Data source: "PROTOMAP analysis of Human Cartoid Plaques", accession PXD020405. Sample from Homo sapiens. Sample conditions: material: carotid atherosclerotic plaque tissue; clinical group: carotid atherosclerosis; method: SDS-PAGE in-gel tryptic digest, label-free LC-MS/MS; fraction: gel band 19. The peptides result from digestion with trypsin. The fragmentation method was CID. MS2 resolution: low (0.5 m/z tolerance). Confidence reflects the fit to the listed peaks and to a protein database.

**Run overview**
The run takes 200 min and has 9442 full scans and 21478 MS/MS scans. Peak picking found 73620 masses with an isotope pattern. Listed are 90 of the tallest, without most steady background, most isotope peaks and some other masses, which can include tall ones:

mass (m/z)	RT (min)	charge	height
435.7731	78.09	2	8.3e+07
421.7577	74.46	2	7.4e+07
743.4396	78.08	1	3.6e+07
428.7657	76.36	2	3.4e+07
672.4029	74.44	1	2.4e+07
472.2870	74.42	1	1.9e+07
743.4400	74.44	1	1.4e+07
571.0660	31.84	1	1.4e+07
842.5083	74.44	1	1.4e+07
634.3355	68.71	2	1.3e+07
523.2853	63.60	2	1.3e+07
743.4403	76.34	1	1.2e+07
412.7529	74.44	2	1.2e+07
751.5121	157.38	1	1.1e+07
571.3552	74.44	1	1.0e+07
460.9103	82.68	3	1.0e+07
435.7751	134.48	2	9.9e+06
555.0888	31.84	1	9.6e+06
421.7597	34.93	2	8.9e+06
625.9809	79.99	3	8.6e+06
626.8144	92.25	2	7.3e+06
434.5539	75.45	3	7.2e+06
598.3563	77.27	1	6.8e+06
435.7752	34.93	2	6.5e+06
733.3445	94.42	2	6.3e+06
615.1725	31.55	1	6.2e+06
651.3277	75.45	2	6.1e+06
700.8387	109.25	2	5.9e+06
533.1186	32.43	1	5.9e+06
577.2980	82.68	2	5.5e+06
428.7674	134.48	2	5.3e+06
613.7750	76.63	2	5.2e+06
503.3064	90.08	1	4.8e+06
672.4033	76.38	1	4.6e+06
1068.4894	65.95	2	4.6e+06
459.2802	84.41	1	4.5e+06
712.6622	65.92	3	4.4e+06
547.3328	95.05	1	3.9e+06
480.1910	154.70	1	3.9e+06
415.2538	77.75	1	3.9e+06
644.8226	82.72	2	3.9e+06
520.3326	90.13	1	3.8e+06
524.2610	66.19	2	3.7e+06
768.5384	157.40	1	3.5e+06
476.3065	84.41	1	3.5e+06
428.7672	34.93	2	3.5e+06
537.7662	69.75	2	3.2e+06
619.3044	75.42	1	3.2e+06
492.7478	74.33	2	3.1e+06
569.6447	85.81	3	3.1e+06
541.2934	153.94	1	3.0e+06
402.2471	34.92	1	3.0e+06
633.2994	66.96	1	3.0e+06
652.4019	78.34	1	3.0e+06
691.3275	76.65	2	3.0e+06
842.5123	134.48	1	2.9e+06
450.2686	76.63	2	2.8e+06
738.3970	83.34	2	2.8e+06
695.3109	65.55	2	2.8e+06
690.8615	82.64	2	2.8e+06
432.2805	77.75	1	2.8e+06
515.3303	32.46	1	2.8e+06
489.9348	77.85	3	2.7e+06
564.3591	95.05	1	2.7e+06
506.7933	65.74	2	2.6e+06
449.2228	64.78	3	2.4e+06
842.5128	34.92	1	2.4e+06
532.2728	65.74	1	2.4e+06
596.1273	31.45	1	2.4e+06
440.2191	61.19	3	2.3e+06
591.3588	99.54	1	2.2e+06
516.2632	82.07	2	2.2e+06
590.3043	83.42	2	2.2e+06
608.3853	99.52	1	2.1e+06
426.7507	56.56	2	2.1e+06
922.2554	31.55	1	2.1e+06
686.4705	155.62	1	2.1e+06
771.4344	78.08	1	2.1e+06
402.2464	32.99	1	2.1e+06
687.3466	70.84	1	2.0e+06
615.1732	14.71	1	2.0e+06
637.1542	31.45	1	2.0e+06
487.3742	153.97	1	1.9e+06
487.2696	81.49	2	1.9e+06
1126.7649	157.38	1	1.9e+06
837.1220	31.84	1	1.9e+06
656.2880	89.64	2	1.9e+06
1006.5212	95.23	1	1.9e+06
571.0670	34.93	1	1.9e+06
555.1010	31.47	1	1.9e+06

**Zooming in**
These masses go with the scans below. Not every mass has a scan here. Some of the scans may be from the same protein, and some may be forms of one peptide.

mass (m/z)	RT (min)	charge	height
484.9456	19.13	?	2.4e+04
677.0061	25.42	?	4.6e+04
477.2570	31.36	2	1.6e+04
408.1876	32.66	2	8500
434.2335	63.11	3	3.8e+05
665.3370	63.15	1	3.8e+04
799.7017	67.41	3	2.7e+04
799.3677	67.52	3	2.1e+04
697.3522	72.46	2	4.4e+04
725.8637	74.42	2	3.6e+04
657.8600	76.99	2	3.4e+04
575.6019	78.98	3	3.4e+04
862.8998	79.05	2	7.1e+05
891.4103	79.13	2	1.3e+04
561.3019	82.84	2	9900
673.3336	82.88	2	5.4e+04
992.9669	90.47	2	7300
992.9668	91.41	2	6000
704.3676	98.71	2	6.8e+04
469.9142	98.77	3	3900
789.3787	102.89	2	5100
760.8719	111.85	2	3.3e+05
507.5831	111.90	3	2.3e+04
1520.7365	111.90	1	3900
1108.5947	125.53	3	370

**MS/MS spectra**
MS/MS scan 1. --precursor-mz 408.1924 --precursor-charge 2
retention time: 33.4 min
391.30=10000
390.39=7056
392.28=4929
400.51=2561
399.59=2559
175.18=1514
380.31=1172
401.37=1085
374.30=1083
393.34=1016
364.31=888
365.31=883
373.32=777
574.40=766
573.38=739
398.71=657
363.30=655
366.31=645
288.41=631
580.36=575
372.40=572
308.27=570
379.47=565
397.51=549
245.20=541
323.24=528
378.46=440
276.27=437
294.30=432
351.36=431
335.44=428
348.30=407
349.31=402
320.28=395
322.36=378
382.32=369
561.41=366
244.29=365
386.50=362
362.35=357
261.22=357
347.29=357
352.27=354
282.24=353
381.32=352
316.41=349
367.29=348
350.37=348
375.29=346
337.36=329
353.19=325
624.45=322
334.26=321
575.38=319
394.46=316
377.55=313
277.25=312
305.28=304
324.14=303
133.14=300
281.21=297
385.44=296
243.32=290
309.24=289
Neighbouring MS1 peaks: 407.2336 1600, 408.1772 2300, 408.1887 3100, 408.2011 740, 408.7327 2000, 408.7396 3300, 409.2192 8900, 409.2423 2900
Best hit: not identified

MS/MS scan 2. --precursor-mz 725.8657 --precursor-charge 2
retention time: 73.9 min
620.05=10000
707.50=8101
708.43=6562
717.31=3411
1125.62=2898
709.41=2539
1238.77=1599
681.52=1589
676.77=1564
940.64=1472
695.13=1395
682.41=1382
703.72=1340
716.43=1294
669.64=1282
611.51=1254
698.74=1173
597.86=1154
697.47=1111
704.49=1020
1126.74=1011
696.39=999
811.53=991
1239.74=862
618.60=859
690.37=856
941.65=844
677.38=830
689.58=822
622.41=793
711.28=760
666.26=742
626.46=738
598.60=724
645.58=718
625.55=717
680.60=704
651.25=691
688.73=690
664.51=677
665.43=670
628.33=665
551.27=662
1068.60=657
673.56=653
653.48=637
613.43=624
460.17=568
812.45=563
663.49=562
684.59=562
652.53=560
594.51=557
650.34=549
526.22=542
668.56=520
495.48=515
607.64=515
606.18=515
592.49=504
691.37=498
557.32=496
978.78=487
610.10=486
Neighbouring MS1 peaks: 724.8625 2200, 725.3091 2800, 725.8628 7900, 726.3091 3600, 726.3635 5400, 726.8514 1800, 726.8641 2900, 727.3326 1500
Best hit: IVLGQEQD(cam)SYGGK
P(correct): 0.40
Alternative assignments: IVLGQE(cam)QDSYGGK 0.25; anything else 0.35
Protein: Serum amyloid P-component (APCS, P02743), if the peptide is right
Assignments under the best match: 620.05 -> y11++, 622.41 -> b6-H2O, 669.64 -> y12++, 717.31 -> parent-H2O++, 811.53 -> y7, 812.45 -> y7 isotope, 940.64 -> b8 or y8, 1068.60 -> y9, 1125.62 -> y10, 1126.74 -> y10 isotope, 1238.77 -> y11, 1239.74 -> y11 isotope

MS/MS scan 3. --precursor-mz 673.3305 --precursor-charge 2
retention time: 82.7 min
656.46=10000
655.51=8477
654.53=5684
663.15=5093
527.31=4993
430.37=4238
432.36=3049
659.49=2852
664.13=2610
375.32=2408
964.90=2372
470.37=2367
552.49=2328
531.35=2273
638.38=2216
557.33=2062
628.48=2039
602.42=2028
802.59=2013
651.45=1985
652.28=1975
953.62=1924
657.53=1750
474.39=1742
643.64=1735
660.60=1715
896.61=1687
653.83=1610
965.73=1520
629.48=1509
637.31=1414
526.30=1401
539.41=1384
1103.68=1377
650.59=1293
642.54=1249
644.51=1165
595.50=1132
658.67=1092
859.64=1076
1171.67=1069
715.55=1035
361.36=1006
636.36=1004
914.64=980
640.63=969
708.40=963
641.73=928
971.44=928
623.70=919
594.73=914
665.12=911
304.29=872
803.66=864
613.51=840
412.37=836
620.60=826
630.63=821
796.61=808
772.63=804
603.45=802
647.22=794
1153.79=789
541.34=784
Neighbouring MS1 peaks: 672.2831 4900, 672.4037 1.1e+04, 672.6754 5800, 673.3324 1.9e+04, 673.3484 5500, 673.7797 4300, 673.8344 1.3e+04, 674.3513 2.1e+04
Best hit: none found

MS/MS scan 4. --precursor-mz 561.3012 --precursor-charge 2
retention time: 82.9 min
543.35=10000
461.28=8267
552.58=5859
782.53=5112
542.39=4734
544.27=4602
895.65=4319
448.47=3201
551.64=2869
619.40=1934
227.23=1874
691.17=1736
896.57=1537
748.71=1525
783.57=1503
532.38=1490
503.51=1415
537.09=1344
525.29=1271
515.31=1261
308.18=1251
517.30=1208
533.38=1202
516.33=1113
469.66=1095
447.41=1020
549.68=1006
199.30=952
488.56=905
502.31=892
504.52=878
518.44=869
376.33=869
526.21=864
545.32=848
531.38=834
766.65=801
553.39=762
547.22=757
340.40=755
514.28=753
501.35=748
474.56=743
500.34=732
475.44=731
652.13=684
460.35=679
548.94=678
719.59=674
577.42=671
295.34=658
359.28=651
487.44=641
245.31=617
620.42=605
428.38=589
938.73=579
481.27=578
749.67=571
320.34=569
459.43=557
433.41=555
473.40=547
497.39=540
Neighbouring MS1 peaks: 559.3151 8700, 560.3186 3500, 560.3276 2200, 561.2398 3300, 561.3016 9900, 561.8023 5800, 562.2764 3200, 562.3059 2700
Best hit: LLIYD(cam)ASNR
P(correct): 0.90
Alternative assignments: -
Protein: Immunoglobulin kappa variable 3D-11 (IGKV3D-11, A0A0A0MRZ8) (or a close relative)
Assignments: 199.30 -> a2, 227.23 -> b2, 340.40 -> b3, 359.28 -> y3-NH3, 376.33 -> y3, 447.41 -> y4, 448.47 -> y7++, 503.51 -> b4, 552.58 -> parent-H2O++, 619.40 -> y5, 620.42 -> y5 isotope, 782.53 -> y6, 783.57 -> y6 isotope, 895.65 -> y7, 896.57 -> y7 isotope

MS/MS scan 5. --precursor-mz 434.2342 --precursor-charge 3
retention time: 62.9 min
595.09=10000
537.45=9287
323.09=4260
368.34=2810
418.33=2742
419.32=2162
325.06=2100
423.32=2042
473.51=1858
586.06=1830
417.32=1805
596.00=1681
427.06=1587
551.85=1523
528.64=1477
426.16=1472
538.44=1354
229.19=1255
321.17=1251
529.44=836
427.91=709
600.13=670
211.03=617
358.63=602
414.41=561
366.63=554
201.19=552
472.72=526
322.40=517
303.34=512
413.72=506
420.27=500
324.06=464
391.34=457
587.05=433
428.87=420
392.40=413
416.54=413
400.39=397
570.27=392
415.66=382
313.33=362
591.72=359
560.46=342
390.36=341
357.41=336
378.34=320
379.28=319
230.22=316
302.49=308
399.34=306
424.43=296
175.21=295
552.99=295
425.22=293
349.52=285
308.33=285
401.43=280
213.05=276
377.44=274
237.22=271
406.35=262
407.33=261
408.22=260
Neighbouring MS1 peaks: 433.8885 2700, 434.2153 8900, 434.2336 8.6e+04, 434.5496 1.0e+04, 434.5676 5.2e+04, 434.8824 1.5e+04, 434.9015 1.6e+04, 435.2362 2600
Best hit: EDLDQVQKVAR
P(correct): 0.90
Alternative assignments: -
Protein: Coiled-coil domain-containing protein 7 (CCDC7, Q96M83)
Assignments: 473.51 -> y4 or b4, 528.64 -> b9++

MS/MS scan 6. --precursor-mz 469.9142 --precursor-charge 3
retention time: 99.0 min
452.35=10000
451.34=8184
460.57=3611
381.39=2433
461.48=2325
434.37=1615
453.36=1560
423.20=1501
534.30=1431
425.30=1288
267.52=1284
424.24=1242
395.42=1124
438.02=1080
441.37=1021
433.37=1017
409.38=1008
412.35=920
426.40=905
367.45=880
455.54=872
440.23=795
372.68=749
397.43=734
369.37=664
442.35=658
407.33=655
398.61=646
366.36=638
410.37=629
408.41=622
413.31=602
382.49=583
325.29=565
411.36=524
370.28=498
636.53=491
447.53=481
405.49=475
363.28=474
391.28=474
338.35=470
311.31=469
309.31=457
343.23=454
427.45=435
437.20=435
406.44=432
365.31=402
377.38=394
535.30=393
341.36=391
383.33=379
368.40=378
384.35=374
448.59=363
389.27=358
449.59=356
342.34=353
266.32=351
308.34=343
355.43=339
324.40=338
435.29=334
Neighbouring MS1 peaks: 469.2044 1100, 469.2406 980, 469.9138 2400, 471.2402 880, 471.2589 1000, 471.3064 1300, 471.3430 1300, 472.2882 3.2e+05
Best hit: VPPPSDAPLPFDR
P(correct): 0.90
Alternative assignments: -
Protein: Complement C1q tumor necrosis factor-related protein 5 (C1QTNF5, Q9BXJ0)
Assignments: 381.39 -> b8++, 391.28 -> b4, 437.20 -> y3, 438.02 -> b9++, 534.30 -> y4, 535.30 -> y4 isotope

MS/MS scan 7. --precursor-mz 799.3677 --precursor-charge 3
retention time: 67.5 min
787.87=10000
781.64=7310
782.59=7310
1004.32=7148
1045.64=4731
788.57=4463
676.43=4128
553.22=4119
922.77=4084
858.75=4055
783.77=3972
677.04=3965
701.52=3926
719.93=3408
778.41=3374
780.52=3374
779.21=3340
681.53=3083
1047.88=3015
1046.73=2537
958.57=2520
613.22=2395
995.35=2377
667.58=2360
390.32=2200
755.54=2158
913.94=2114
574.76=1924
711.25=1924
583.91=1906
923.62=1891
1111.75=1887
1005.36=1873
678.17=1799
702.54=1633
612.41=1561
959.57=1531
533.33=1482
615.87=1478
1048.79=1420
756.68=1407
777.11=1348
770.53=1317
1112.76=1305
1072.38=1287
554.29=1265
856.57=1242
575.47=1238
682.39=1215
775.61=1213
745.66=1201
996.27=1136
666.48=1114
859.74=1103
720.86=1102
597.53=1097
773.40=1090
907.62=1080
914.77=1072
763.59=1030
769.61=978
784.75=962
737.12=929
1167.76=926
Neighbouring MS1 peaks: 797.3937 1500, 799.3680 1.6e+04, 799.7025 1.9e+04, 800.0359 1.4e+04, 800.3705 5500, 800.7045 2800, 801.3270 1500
Best hit: RPGGEPSPEGTTGQSYNQYSQR
P(correct): 0.99
Alternative assignments: -
Protein: Fibronectin (FN1, P02751)
Assignments: 390.32 -> y3, 533.33 -> b11++, 553.22 -> y4, 554.29 -> y4 isotope, 583.91 -> b12++, 612.41 -> b13++, 666.48 -> y11++, 667.58 -> b14-H2O++, 676.43 -> b14++, 681.53 -> y5 or b7, 719.93 -> b15++, 745.66 -> y13++, 778.41 -> b8, 858.75 -> y15++ or b17++, 907.62 -> b9, 922.77 -> b18++, 958.57 -> y7, 959.57 -> y7 isotope, 1004.32 -> b19++, 1045.64 -> y8, 1046.73 -> y8 isotope, 1047.88 -> b20++, 1072.38 -> y20++, 1111.75 -> b21++ or y21-H2O++

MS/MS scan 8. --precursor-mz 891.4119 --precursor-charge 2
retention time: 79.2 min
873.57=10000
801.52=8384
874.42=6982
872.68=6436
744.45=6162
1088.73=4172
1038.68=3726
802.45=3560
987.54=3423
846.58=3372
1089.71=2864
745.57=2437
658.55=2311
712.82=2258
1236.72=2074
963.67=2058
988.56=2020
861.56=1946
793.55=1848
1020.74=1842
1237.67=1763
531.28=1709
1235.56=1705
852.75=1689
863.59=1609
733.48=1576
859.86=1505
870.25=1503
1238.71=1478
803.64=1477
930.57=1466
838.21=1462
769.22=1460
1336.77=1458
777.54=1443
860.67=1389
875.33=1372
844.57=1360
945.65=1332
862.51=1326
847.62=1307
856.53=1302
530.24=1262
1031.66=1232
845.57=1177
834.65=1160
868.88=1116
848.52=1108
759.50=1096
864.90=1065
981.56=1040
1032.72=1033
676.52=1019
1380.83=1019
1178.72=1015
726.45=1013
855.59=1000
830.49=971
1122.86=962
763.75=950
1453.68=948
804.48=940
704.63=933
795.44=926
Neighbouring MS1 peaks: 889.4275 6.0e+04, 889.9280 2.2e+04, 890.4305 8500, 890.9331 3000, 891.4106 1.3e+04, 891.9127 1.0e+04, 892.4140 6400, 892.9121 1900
Best hit: unknown

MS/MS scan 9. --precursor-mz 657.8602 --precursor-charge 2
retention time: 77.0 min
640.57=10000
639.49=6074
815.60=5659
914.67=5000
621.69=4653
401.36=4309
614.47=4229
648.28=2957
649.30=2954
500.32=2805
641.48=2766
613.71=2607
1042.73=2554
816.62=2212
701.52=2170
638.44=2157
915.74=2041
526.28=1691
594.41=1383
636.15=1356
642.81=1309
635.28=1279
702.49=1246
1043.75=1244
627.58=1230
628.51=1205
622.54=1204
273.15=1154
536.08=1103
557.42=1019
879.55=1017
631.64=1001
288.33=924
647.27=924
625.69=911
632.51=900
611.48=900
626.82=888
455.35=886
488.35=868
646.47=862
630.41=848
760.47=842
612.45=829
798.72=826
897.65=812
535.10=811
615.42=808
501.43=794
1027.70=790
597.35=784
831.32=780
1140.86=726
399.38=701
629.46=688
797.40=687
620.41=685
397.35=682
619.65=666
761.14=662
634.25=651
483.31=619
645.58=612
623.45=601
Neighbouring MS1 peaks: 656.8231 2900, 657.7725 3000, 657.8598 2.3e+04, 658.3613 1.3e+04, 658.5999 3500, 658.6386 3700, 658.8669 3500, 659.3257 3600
Best hit: (cam)-TNQVNSGGVLLR
P(correct): 0.65
Alternative assignments: anything else 0.35
Protein: Complement C1q subcomponent subunit C (C1QC, P02747), if the peptide is right
Assignments: 273.15 -> b2, 288.33 -> y2, 399.38 -> y8-H2O++, 401.36 -> y3, 483.31 -> b4-NH3, 500.32 -> b4, 501.43 -> b4 isotope, 557.42 -> y5, 597.35 -> b5-NH3, 614.47 -> y6, 615.42 -> y6 isotope, 701.52 -> y7, 702.49 -> y7 isotope, 797.40 -> b8-H2O, 815.60 -> y8, 816.62 -> y8 isotope, 897.65 -> y9-NH3, 914.67 -> y9, 915.74 -> y9 isotope, 1027.70 -> b10, 1042.73 -> y10, 1043.75 -> y10 isotope, 1140.86 -> b11

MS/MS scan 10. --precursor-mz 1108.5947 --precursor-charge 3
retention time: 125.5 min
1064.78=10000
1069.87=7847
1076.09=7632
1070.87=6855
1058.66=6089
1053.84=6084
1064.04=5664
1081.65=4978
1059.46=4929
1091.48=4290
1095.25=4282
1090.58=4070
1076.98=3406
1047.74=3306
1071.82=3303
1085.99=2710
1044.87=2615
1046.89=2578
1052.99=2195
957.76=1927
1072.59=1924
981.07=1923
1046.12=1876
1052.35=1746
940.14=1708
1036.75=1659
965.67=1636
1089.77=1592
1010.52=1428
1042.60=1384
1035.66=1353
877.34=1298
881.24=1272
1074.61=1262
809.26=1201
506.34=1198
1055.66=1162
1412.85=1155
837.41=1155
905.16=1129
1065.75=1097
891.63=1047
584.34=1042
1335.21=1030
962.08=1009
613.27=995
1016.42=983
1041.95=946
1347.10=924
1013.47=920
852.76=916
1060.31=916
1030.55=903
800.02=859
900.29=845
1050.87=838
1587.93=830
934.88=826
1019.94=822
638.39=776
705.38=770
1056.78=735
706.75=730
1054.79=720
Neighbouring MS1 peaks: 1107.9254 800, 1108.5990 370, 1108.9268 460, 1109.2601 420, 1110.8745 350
Best hit: no reliable match

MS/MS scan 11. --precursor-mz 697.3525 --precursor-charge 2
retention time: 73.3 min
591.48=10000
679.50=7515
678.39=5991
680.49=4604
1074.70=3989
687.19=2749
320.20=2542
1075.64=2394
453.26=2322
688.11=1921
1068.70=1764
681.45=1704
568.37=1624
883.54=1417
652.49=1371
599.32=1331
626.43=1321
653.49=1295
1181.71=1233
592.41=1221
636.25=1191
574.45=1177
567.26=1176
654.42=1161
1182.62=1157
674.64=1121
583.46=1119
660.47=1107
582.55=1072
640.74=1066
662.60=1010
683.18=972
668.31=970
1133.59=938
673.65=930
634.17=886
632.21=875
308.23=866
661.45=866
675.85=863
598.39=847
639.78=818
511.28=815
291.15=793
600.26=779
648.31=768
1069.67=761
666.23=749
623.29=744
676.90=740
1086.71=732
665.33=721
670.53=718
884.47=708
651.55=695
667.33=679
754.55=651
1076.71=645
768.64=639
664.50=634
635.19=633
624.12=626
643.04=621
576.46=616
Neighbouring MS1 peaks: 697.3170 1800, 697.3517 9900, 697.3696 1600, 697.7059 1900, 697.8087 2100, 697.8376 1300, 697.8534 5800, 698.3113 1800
Best hit: IVLGQEQDSYGGK
P(correct): 0.99
Alternative assignments: -
Protein: Serum amyloid P-component (APCS, P02743)
Assignments: 511.28 -> y5 or b5, 591.48 -> y11++, 626.43 -> y6, 754.55 -> y7, 768.64 -> b7, 883.54 -> y8 or b8, 1068.70 -> y10, 1069.67 -> y10 isotope, 1133.59 -> b10, 1181.71 -> y11, 1182.62 -> y11 isotope

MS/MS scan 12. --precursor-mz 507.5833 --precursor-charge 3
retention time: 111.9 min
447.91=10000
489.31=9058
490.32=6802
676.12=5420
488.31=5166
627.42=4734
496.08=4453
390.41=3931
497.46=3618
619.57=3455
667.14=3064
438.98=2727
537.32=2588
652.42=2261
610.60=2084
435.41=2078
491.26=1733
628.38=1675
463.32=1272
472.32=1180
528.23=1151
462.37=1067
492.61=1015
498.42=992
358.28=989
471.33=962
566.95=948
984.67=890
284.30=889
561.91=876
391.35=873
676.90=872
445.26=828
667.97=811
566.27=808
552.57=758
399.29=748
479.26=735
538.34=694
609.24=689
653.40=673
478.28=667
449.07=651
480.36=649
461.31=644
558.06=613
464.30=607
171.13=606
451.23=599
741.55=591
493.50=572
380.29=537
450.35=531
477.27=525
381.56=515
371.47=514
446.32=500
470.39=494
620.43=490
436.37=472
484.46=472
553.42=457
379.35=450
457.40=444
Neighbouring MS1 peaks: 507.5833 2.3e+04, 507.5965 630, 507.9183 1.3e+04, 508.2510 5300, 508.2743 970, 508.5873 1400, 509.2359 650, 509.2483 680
Best hit: GLIDEVNQDFTNR
P(correct): 0.99
Alternative assignments: -
Protein: Fibrinogen alpha chain (FGA, P02671)
Assignments: 171.13 -> b2, 284.30 -> b3, 390.41 -> y3, 391.35 -> y3 isotope, 399.29 -> b4, 435.41 -> b8++, 438.98 -> y7-H2O++, 447.91 -> y7++, 492.61 -> b9++, 497.46 -> y8++, 528.23 -> b5, 537.32 -> y4, 538.34 -> y4 isotope, 561.91 -> y9++, 566.27 -> b10++, 619.57 -> y10++, 627.42 -> b6, 628.38 -> b6 isotope, 652.42 -> y5, 653.40 -> y5 isotope, 676.12 -> y11++, 741.55 -> b7, 984.67 -> b9

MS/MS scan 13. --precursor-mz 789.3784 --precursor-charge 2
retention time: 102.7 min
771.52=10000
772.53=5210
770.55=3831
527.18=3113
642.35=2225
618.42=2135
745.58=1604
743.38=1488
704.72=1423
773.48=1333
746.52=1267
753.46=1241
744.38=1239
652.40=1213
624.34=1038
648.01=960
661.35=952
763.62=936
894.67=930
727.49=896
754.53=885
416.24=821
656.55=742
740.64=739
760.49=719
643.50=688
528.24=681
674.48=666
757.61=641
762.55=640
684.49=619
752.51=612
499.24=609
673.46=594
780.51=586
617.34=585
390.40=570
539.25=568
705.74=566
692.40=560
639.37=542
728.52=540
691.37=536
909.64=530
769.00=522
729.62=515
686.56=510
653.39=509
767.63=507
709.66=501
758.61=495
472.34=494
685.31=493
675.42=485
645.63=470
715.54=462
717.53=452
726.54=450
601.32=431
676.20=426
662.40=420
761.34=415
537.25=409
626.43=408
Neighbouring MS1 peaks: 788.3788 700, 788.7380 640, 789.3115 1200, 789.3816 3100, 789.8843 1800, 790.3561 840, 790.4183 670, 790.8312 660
Best hit: GLIDE(cam)VNQDFTNR
P(correct): 0.15
Alternative assignments: GLID(cam)EVNQDFTNR 0.15; (cam)-GLIDEVNQDFTNR 0.05; anything else 0.65
Protein: Fibrinogen alpha chain (FGA, P02671), if the peptide is right
Assignments under the best match: 537.25 -> y4, 648.01 -> y10++, 652.40 -> y5, 653.39 -> y5 isotope, 684.49 -> b6

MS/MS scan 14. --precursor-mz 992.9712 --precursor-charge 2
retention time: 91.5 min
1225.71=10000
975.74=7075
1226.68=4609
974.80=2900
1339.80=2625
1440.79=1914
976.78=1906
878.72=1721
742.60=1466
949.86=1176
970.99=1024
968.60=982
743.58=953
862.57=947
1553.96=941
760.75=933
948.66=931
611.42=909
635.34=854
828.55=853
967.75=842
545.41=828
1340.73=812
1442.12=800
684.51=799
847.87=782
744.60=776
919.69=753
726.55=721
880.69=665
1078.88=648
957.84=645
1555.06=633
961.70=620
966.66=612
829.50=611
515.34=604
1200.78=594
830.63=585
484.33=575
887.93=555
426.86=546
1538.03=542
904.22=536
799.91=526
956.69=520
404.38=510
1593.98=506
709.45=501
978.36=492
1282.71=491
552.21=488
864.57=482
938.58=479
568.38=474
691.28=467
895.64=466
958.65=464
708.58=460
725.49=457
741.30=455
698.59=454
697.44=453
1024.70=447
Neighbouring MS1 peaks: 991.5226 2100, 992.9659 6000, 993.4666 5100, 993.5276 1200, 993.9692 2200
Best hit: FNAVLTNPQGDYD(cam)TSTGK
P(correct): 0.30
Alternative assignments: FNAVLTNPQGD(cam)YDTSTGK 0.05; anything else 0.65
Protein: Complement C1q subcomponent subunit C (C1QC, P02747), if the peptide is right
Assignments under the best match: 404.38 -> a4, 545.41 -> b5, 742.60 -> b7-H2O, 760.75 -> b7, 828.55 -> y7, 862.57 -> y16++, 919.69 -> y17++, 967.75 -> b9-H2O, 968.60 -> b9-NH3, 1024.70 -> b10-H2O, 1225.71 -> y11, 1226.68 -> y11 isotope, 1339.80 -> y12, 1340.73 -> y12 isotope, 1440.79 -> y13, 1553.96 -> y14, 1555.06 -> y14 isotope, 1593.98 -> b14

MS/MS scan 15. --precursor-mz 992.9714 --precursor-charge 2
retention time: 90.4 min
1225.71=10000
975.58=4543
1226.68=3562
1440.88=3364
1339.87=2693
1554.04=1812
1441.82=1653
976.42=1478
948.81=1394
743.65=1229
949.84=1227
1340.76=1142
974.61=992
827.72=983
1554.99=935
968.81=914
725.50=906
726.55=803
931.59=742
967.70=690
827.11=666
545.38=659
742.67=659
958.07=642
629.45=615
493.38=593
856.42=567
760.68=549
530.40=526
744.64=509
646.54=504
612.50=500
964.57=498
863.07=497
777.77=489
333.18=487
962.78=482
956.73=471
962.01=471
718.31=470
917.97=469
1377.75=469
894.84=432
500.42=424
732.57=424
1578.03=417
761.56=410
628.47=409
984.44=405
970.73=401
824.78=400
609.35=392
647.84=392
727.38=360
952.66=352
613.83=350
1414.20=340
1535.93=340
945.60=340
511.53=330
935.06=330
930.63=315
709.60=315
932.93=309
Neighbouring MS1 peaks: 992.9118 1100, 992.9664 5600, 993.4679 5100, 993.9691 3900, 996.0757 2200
Best hit: FNAVLTNPQGD(cam)YDTSTGK
P(correct): 0.30
Alternative assignments: FNAVLTNPQGDYD(cam)TSTGK 0.05; anything else 0.65
Protein: Complement C1q subcomponent subunit C (C1QC, P02747), if the peptide is right
Assignments under the best match: 333.18 -> b3, 493.38 -> y5, 545.38 -> b5, 628.47 -> b6-H2O, 629.45 -> b6-NH3, 646.54 -> b6, 732.57 -> a7, 742.67 -> b7-H2O, 743.65 -> b7-NH3, 744.64 -> b7-NH3 isotope, 760.68 -> b7, 777.77 -> y14++, 827.11 -> y15++, 967.70 -> b9-H2O, 968.81 -> b9-NH3, 1225.71 -> y11, 1226.68 -> y11 isotope, 1339.87 -> y12, 1340.76 -> y12 isotope, 1377.75 -> b12, 1440.88 -> y13, 1441.82 -> y13 isotope, 1535.93 -> y14-H2O, 1554.04 -> y14, 1554.99 -> y14 isotope

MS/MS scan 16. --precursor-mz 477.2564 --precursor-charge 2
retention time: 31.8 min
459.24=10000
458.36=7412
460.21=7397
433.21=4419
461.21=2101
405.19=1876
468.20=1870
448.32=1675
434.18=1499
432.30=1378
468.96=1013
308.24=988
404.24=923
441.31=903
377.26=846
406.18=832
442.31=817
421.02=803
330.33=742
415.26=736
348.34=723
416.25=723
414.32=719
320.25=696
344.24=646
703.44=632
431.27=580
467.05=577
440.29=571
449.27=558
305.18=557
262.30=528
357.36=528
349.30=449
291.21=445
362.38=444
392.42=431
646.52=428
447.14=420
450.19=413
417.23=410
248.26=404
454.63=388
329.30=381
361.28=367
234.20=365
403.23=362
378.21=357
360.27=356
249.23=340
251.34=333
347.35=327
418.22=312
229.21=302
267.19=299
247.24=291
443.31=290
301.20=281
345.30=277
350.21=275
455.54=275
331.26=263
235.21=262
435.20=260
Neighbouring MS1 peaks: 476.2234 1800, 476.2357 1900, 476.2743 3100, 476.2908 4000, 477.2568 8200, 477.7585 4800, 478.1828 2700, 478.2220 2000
Best hit: GIHPISDSK
P(correct): 0.70
Alternative assignments: anything else 0.30
Protein: Serine-rich coiled-coil domain-containing protein 1 (CCSER1, Q9C0I3), if the peptide is right
Assignments: 234.20 -> y2, 308.24 -> b3, 377.26 -> a4, 404.24 -> b8++, 405.19 -> b4, 468.20 -> parent-H2O++

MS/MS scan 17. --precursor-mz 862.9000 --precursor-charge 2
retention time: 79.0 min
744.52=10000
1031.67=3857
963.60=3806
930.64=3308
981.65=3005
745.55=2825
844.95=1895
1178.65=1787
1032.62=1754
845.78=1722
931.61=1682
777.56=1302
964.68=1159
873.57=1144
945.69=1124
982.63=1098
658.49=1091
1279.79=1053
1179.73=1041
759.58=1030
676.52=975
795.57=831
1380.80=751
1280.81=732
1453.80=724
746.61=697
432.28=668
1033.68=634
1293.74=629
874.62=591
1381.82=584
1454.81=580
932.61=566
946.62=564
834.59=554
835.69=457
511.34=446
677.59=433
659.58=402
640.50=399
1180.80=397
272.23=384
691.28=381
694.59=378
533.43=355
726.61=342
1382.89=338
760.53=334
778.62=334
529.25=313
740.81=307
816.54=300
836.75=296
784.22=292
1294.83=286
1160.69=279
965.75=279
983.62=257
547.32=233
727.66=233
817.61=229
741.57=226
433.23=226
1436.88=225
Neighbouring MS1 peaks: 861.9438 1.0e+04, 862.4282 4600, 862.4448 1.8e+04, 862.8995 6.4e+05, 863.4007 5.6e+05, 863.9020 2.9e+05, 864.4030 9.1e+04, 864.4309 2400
Best hit: ASSVTTFTGEPNTC(cam)PR
P(correct): 0.99
Alternative assignments: -
Protein: Cysteine-rich protein 2 (CRIP2, P52943)
Assignments: 272.23 -> y2, 432.28 -> y3, 433.23 -> y3 isotope, 533.43 -> y4, 547.32 -> b6, 640.50 -> y11++, 676.52 -> b7-H2O, 677.59 -> b7-H2O isotope, 694.59 -> b7, 744.52 -> y6, 745.55 -> y6 isotope, 777.56 -> b8-H2O, 778.62 -> b8-H2O isotope, 784.22 -> y14++, 795.57 -> b8, 834.59 -> b9-H2O, 873.57 -> y7, 874.62 -> y7 isotope, 930.64 -> y8, 931.61 -> y8 isotope, 963.60 -> b10-H2O, 964.68 -> b10-H2O isotope, 981.65 -> b10, 982.63 -> b10 isotope, 1031.67 -> y9, 1032.62 -> y9 isotope, 1160.69 -> y10-H2O, 1178.65 -> y10, 1179.73 -> y10 isotope, 1279.79 -> y11, 1280.81 -> y11 isotope, 1293.74 -> b13, 1294.83 -> b13 isotope, 1380.80 -> y12, 1381.82 -> y12 isotope, 1436.88 -> b14-NH3, 1453.80 -> b14, 1454.81 -> b14 isotope

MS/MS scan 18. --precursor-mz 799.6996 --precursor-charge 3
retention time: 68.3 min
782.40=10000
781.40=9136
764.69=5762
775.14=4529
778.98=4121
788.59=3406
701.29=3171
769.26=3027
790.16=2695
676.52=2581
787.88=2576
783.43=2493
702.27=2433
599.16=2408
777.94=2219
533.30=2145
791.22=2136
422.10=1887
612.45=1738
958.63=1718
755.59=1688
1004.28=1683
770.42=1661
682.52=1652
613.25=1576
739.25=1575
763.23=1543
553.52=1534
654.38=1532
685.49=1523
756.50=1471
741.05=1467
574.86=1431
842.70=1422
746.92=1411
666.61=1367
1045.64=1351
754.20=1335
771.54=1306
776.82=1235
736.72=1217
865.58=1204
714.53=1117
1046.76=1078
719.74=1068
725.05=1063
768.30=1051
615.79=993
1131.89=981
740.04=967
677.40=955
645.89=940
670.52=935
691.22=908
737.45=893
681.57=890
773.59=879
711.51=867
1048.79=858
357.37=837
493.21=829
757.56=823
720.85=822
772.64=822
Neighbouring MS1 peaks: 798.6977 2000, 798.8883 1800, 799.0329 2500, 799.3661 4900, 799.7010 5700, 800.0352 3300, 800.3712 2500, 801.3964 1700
Best hit: RPGGEPSPEGTTGQSYNQYSQR picked at isotope +1
P(correct): 0.30
Alternative assignments: anything else 0.70
Protein: Fibronectin (FN1, P02751), if the peptide is right
Assignments: 533.30 -> b11++, 612.45 -> b13++, 666.61 -> y11++, 676.52 -> b14++, 719.74 -> b15++, 958.63 -> y7, 1004.28 -> b19++, 1045.64 -> y8, 1046.76 -> y8 isotope

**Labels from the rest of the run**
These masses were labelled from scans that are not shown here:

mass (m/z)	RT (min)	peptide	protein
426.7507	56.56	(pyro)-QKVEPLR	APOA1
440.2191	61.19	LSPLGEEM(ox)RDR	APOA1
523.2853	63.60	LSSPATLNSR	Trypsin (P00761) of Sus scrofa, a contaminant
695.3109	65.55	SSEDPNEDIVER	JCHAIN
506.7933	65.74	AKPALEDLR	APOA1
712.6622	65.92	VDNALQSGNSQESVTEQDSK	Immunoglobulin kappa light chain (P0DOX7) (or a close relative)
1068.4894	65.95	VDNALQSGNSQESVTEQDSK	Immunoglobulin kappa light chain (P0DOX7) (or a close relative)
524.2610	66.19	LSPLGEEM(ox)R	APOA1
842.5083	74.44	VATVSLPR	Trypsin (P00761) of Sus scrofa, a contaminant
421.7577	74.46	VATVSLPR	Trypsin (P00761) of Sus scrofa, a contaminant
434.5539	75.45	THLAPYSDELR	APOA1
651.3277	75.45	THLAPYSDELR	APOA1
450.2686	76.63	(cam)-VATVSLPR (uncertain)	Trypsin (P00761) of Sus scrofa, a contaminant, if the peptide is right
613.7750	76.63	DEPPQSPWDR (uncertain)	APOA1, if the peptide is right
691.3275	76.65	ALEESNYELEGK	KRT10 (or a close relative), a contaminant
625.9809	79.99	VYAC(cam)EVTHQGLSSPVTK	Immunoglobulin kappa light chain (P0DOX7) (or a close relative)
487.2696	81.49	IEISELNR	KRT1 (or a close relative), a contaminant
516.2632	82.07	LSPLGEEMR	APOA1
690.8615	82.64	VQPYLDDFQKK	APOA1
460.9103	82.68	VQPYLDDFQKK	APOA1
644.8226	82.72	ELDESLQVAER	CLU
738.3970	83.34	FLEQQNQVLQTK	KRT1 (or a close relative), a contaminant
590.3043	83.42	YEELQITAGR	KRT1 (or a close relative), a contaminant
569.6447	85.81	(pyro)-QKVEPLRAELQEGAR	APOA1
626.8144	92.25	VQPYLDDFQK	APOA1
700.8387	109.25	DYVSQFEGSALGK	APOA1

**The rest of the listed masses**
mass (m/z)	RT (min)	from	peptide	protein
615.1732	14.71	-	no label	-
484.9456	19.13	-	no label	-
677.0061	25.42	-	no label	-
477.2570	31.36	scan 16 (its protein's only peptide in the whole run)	GIHPISDSK (uncertain)	CCSER1, if the peptide is right (rests on one peptide)
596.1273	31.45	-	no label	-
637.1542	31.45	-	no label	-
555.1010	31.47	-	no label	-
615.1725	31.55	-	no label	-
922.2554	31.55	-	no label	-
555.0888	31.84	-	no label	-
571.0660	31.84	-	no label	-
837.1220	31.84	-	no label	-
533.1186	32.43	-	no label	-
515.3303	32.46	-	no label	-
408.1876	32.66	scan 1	no label	-
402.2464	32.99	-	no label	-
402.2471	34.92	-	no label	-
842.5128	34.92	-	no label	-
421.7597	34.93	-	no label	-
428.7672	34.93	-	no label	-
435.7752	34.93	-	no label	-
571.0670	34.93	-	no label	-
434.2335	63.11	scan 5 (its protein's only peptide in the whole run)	EDLDQVQKVAR	CCDC7 (rests on one peptide)
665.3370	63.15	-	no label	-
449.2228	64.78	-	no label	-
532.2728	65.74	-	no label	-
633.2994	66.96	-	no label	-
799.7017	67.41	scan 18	RPGGEPSPEGTTGQSYNQYSQR picked at isotope +1 (only a guess)	FN1, if the peptide is right
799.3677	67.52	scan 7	RPGGEPSPEGTTGQSYNQYSQR	FN1
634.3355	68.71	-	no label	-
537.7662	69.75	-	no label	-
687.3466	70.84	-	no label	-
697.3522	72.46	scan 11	IVLGQEQDSYGGK	APCS
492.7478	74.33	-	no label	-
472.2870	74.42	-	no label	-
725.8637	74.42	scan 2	IVLGQEQD(cam)SYGGK (only a guess)	APCS, if the peptide is right
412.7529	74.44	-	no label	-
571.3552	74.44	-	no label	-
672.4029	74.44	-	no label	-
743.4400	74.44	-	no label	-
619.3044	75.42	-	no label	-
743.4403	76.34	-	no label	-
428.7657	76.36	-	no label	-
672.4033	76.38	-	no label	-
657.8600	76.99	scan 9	(cam)-TNQVNSGGVLLR (uncertain)	C1QC, if the peptide is right
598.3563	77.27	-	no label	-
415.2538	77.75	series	probably an ethoxylated polymer, one of a series with steps of C2H4O	-
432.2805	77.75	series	probably an ethoxylated polymer, one of a series with steps of C2H4O	-
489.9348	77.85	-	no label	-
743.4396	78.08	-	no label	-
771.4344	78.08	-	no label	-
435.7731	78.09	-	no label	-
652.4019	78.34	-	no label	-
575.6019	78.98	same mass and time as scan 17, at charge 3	ASSVTTFTGEPNTC(cam)PR	CRIP2
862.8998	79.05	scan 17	ASSVTTFTGEPNTC(cam)PR	CRIP2
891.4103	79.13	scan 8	no label	-
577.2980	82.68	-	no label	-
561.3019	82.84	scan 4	LLIYD(cam)ASNR	IGKV3D-11 (or a close relative)
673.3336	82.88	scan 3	no label	-
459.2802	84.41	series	probably an ethoxylated polymer, one of a series with steps of C2H4O	-
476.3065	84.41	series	probably an ethoxylated polymer, one of a series with steps of C2H4O	-
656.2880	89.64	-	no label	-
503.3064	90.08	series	probably an ethoxylated polymer, one of a series with steps of C2H4O	-
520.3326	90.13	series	probably an ethoxylated polymer, one of a series with steps of C2H4O	-
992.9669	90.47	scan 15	FNAVLTNPQGD(cam)YDTSTGK (only a guess)	C1QC, if the peptide is right
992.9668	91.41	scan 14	FNAVLTNPQGDYD(cam)TSTGK (only a guess)	C1QC, if the peptide is right
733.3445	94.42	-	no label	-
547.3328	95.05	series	probably an ethoxylated polymer, one of a series with steps of C2H4O	-
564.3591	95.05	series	probably an ethoxylated polymer, one of a series with steps of C2H4O	-
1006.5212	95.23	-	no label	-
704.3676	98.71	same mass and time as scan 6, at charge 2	VPPPSDAPLPFDR	C1QTNF5
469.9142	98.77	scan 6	VPPPSDAPLPFDR	C1QTNF5
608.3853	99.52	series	probably an ethoxylated polymer, one of a series with steps of C2H4O	-
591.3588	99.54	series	probably an ethoxylated polymer, one of a series with steps of C2H4O	-
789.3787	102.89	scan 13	GLIDE(cam)VNQDFTNR (only a guess)	FGA, if the peptide is right
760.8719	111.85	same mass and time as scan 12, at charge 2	GLIDEVNQDFTNR	FGA
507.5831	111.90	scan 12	GLIDEVNQDFTNR	FGA
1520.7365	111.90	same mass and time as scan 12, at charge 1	GLIDEVNQDFTNR	FGA
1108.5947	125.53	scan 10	no label	-
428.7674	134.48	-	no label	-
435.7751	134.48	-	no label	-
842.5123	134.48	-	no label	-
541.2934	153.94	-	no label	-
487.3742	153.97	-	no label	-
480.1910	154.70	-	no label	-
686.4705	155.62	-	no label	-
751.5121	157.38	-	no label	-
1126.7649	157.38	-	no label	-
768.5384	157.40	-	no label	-